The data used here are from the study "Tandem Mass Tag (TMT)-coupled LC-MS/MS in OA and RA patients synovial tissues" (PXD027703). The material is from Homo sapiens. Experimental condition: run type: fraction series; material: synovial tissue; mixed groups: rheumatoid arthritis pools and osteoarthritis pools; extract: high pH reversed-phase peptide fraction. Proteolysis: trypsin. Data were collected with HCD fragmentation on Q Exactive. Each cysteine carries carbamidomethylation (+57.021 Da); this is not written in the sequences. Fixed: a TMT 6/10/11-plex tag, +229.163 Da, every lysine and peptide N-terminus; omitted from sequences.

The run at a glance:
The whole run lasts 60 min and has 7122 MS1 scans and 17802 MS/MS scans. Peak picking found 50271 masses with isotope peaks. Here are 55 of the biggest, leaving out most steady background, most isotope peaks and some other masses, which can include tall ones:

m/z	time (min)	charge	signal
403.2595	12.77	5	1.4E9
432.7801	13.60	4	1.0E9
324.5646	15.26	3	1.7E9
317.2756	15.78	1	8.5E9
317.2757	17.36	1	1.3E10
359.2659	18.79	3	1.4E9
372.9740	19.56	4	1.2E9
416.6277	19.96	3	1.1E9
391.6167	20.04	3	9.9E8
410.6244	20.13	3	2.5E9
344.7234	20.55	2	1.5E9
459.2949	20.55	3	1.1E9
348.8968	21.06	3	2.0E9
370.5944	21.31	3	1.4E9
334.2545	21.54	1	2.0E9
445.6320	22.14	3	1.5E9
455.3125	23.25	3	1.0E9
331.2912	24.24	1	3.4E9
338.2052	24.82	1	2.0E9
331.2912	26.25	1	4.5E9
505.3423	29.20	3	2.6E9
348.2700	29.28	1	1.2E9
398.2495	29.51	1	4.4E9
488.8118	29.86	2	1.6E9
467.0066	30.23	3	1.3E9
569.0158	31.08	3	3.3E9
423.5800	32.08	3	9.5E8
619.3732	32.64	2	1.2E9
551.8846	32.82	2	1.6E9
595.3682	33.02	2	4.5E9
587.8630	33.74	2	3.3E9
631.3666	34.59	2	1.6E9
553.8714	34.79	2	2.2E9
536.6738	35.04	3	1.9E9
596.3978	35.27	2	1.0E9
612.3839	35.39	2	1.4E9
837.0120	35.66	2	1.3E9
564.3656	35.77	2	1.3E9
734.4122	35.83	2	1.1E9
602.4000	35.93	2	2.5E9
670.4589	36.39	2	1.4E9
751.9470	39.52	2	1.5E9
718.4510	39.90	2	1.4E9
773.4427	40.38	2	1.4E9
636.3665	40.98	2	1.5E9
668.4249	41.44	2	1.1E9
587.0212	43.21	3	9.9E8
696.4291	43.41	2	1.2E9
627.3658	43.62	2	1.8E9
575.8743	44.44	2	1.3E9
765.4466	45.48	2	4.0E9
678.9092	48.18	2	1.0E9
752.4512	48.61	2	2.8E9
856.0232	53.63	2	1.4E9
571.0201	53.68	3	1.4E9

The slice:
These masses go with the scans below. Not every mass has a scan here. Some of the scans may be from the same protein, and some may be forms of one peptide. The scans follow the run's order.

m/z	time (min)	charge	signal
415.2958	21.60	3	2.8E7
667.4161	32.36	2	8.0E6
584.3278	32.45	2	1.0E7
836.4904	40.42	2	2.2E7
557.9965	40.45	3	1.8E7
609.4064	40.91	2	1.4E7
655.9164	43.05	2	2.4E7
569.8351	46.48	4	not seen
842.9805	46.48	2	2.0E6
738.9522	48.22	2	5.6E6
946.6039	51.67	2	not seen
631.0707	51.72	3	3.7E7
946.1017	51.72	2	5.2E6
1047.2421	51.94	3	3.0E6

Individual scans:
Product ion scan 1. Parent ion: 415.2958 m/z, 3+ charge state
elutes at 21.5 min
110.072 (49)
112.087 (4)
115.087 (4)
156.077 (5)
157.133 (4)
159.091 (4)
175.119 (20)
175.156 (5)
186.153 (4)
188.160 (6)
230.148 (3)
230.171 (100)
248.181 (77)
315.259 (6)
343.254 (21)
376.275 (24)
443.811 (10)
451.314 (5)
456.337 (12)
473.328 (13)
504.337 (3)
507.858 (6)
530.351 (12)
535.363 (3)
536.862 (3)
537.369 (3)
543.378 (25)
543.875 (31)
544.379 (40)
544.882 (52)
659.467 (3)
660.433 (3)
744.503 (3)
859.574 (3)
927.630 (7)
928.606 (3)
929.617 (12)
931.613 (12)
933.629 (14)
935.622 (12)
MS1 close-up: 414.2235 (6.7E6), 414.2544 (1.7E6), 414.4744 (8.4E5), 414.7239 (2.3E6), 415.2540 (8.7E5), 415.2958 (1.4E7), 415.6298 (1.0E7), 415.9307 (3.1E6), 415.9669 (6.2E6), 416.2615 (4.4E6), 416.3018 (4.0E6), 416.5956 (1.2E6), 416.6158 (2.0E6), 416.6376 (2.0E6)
Possible peptides: not identified

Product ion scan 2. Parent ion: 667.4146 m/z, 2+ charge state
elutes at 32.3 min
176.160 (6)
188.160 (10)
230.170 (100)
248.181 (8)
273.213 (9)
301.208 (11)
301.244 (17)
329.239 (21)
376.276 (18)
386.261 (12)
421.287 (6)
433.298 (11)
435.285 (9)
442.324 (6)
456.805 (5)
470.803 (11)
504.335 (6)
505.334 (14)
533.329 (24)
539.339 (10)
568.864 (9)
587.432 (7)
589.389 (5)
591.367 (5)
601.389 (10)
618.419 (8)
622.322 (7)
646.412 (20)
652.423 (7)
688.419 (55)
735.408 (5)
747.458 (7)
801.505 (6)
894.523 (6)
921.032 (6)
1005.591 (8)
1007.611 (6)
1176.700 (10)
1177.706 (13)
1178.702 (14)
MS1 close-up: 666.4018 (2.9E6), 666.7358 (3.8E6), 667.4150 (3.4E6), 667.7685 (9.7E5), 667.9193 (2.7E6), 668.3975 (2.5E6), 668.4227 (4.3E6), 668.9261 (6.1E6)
Possible peptides:
* VGFLPSAGK | firm, 99%
Peak labels: whole tag at 230.170, a1+ at 301.244, b1+ at 329.239, y1+ at 376.276, b2+ at 386.261, y2+ at 433.298, y3+ at 504.335, a3+ at 505.334, b3+ at 533.329, y4+ at 591.367, a4+ at 618.419, b4+ at 646.412, y5+ at 688.419, y6+ at 801.505, y8+ at 1005.591

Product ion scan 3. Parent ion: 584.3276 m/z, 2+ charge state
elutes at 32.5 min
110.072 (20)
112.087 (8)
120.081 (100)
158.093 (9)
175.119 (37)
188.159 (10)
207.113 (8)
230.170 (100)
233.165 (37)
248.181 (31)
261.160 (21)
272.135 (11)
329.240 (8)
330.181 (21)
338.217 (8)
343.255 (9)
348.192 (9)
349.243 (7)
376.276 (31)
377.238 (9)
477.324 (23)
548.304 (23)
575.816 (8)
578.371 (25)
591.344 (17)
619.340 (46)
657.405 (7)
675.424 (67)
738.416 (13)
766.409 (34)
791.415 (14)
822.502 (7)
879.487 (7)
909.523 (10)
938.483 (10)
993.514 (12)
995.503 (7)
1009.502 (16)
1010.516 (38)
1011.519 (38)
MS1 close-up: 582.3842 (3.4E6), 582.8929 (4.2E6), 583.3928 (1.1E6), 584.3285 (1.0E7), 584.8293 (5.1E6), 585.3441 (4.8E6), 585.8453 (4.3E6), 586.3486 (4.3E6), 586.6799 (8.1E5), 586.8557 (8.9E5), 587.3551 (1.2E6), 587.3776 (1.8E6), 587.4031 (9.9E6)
Possible peptides:
* FGNAFLNR | firm, 99%
Peak labels: immonium R-NH3 at 112.087, immonium F at 120.081, y1-NH3+ at 158.093, y1+ at 175.119, whole tag at 230.170, y2-NH3+ at 272.135, a1+ at 349.243, b1+ at 377.238, b3+ at 548.304, precursor-NH3++ at 575.816, a4+ at 591.344, b4+ at 619.340, a5+ at 738.416, b5+ at 766.409, y7+ at 791.415, b6+ at 879.487

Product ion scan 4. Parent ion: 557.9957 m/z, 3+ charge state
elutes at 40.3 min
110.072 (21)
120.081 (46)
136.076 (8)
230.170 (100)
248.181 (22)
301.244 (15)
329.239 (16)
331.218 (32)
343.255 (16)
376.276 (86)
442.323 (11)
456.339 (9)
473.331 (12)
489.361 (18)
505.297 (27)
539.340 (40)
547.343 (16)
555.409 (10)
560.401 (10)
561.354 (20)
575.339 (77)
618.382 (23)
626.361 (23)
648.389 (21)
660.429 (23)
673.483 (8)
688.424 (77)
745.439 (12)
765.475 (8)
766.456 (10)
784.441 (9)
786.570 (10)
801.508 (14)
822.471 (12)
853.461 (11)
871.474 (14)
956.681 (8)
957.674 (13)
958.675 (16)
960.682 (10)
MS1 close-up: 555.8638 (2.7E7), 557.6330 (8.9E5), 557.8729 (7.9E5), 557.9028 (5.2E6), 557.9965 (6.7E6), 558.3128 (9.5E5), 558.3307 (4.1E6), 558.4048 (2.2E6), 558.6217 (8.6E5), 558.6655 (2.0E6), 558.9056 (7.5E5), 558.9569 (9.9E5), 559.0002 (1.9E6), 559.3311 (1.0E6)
Possible peptides:
* TPFLLSGTSYK | firm, 99%
Peak labels: immonium F at 120.081, immonium Y at 136.076, whole tag at 230.170, b1+ at 331.218, y1+ at 376.276, y2+ at 539.340, a3+ at 547.343, b3+ at 575.339, a4+ at 660.429, b4+ at 688.424, y5+ at 784.441, b5+ at 801.508, y6-H2O+ at 853.461, y6+ at 871.474

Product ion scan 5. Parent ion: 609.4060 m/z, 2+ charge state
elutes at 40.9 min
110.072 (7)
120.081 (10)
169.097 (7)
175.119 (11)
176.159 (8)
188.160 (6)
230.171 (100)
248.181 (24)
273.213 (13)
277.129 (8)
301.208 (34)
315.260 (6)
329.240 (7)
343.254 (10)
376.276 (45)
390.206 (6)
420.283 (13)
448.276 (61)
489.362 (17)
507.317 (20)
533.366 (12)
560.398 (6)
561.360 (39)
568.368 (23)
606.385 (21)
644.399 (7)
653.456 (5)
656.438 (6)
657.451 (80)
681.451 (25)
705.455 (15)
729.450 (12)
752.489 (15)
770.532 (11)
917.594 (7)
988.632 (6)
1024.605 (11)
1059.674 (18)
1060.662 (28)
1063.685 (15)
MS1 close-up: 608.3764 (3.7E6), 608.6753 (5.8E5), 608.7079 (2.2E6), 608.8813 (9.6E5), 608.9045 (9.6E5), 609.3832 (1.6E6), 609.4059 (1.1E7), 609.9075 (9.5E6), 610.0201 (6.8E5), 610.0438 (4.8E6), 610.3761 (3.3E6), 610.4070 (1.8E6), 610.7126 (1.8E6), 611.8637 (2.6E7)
Possible peptides:
* AFLPALK | firm, 99%
Peak labels: immonium F at 120.081, int PA at 169.097, whole tag at 230.171, a1+ at 273.213, b1+ at 301.208, y1+ at 376.276, a2+ at 420.283, b2+ at 448.276, y2+ at 489.362, a3+ at 533.366, y3+ at 560.398, b3+ at 561.360, y4+ at 657.451, b5+ at 729.450, y5+ at 770.532
Looks chimeric with: LGPALATGNVVVMK/3 at m/z 610.04, with y2+ at 507.317, b4+ at 568.368, y3+ at 606.385, b5+ at 681.451, y4+ at 705.455, b6+ at 752.489, b9+ at 1024.605

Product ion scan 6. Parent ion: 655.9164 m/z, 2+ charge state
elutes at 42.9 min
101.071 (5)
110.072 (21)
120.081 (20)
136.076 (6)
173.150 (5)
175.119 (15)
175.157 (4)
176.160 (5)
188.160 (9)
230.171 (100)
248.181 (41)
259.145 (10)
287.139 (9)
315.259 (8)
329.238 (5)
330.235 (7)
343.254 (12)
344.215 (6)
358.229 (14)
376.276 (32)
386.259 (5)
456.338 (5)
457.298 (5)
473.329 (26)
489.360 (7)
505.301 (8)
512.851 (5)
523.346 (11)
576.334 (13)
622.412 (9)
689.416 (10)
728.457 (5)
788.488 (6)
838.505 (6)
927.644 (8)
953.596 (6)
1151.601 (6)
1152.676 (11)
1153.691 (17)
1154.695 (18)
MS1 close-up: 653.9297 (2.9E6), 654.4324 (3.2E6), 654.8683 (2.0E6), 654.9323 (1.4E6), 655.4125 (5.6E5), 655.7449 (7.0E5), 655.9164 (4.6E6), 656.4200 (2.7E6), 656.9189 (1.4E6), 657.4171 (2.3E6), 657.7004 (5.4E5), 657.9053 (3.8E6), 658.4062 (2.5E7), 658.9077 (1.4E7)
Possible peptides:
* QFAIVFK | firm, 99%
Peak labels: immonium Q at 101.071, immonium F at 120.081, whole tag at 230.171, a1+ at 330.235, b1+ at 358.229, y1+ at 376.276, b2+ at 505.301, y2+ at 523.346, b3+ at 576.334, y3+ at 622.412, b4+ at 689.416, b5+ at 788.488, y6+ at 953.596

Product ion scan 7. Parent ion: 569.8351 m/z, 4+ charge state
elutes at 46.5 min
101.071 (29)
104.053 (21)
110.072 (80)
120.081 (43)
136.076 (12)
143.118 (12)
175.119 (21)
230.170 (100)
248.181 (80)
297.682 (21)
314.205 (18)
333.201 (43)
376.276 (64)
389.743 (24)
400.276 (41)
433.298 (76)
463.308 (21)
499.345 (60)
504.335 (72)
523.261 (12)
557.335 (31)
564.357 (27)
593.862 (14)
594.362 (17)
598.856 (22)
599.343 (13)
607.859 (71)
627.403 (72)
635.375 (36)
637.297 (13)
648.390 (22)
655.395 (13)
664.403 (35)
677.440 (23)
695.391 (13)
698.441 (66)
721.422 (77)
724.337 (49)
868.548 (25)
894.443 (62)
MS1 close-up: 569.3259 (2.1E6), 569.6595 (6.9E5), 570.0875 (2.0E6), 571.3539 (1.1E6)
Possible peptides:
* FRPLQLETINVTMAGK | firm, 99%
Peak labels: immonium Q at 101.071, immonium M at 104.053, immonium F at 120.081, whole tag at 230.170, y1+ at 376.276, y2+ at 433.298, y3+ at 504.335, b7++ at 557.335, b8-H2O++ at 598.856, b8-NH3++ at 599.343, b8++ at 607.859, y4+ at 635.375, b9-H2O++ at 655.395, b9++ at 664.403, b10++ at 721.422

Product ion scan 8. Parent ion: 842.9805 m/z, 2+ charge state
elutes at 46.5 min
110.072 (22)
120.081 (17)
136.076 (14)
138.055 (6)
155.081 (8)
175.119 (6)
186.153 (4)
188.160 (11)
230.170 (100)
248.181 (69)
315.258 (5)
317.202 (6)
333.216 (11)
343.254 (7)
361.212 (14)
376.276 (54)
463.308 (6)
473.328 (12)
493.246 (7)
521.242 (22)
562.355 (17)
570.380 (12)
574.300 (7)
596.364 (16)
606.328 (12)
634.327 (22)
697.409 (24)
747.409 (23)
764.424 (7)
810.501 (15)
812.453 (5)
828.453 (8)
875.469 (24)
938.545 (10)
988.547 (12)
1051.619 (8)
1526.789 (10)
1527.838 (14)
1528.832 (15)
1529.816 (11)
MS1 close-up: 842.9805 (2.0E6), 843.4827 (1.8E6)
Possible peptides:
* MCLLQITGYK | firm, 99%
Peak labels: immonium Y at 136.076, whole tag at 230.170, a1+ at 333.216, b1+ at 361.212, y1+ at 376.276, a2+ at 493.246, b2+ at 521.242, y3+ at 596.364, a3+ at 606.328, b3+ at 634.327, y4+ at 697.409, b4+ at 747.409, y5+ at 810.501, b5+ at 875.469, y6+ at 938.545, b6+ at 988.547

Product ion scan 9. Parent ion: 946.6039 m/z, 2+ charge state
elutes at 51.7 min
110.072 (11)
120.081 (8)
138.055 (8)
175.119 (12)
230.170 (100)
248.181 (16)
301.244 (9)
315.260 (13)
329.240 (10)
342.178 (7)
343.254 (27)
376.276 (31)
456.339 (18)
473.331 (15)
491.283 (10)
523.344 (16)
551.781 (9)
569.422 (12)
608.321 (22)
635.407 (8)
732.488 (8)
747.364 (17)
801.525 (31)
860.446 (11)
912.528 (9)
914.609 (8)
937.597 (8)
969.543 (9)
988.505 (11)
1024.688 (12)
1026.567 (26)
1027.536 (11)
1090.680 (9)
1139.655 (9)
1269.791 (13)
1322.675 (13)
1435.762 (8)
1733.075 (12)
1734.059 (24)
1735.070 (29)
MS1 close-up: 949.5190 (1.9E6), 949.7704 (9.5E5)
Possible peptides:
* VKDILQNVFK selected as M+1 | firm, 99%
Peak labels: immonium F at 120.081, whole tag at 230.170, a1+ at 301.244, b1+ at 329.240, int QNV at 342.178, y1+ at 376.276, y2+ at 523.344, b7++ at 635.407, b3+ at 801.525, b4+ at 914.609, precursor-NH3++ at 937.597, y7+ at 1090.680, b7+ at 1269.791

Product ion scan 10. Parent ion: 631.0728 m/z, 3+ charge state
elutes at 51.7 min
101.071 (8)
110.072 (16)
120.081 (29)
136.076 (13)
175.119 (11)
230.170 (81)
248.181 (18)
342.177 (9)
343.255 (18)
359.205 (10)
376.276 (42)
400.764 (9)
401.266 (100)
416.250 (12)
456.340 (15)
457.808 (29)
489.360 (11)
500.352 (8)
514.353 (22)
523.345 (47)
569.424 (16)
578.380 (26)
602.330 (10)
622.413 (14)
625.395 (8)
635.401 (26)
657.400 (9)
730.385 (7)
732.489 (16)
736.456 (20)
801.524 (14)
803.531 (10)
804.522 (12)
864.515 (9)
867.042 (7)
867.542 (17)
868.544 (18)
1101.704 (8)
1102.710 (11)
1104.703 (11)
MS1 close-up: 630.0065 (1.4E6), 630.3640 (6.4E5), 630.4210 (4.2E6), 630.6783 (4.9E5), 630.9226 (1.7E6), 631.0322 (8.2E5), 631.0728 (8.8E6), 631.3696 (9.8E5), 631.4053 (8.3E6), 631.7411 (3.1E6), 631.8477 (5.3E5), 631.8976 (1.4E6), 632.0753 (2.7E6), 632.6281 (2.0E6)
Possible peptides:
* VKDILQNVFK | firm, 99%
Peak labels: immonium Q at 101.071, immonium F at 120.081, whole tag at 230.170, int QNV at 342.177, y1+ at 376.276, b3++ at 401.266, b4++ at 457.808, b5++ at 514.353, y2+ at 523.345, b6++ at 578.380, y3+ at 622.413, precursor-NH3+++ at 625.395, b7++ at 635.401, y4+ at 736.456, b3+ at 801.524, y5+ at 864.515
Looks chimeric with: LLIYAASSLQSGVPSR/3 at m/z 631.03, with y1+ at 175.119, y3+ at 359.205, b2+ at 456.340, b3+ at 569.424, y6+ at 602.330, y7+ at 730.385, b4+ at 732.489

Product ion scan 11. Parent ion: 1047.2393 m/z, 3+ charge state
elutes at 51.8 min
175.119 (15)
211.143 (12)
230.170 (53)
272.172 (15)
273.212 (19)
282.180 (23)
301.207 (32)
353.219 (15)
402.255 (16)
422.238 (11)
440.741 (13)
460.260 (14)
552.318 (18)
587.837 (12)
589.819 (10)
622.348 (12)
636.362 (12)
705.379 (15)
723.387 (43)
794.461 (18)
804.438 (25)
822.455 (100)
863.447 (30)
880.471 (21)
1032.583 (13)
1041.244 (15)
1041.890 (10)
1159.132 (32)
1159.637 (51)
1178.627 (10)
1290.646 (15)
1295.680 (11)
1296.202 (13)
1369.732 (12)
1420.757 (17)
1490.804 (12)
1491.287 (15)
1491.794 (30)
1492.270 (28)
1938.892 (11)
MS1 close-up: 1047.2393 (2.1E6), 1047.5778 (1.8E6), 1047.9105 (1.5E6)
Possible peptides: unassigned

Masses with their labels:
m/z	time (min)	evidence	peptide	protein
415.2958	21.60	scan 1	unknown	-
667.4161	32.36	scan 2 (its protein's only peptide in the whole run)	VGFLPSAGK	APEH (rests on one peptide)
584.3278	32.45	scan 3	FGNAFLNR	EHD4 (or a close relative)
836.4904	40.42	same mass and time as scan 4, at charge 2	TPFLLSGTSYK	HADHB
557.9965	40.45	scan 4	TPFLLSGTSYK	HADHB
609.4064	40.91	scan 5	AFLPALK	EPB42
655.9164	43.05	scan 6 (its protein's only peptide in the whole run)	QFAIVFK	NFKB1 (rests on one peptide)
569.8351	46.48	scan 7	FRPLQLETINVTMAGK	RECQL
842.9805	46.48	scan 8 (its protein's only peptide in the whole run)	MCLLQITGYK	ELMOD2 (rests on one peptide)
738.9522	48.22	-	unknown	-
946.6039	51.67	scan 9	VKDILQNVFK selected as M+1	RECQL
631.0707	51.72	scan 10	VKDILQNVFK	RECQL
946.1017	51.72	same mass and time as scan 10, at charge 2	VKDILQNVFK	RECQL
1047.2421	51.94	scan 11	unknown	-

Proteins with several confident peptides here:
- Scans 7, 9 and 10: 2 peptides of ATP-dependent DNA helicase Q1 (RECQL, P46063). These scans cover residues 79-88 and 92-107 of its 649 residues.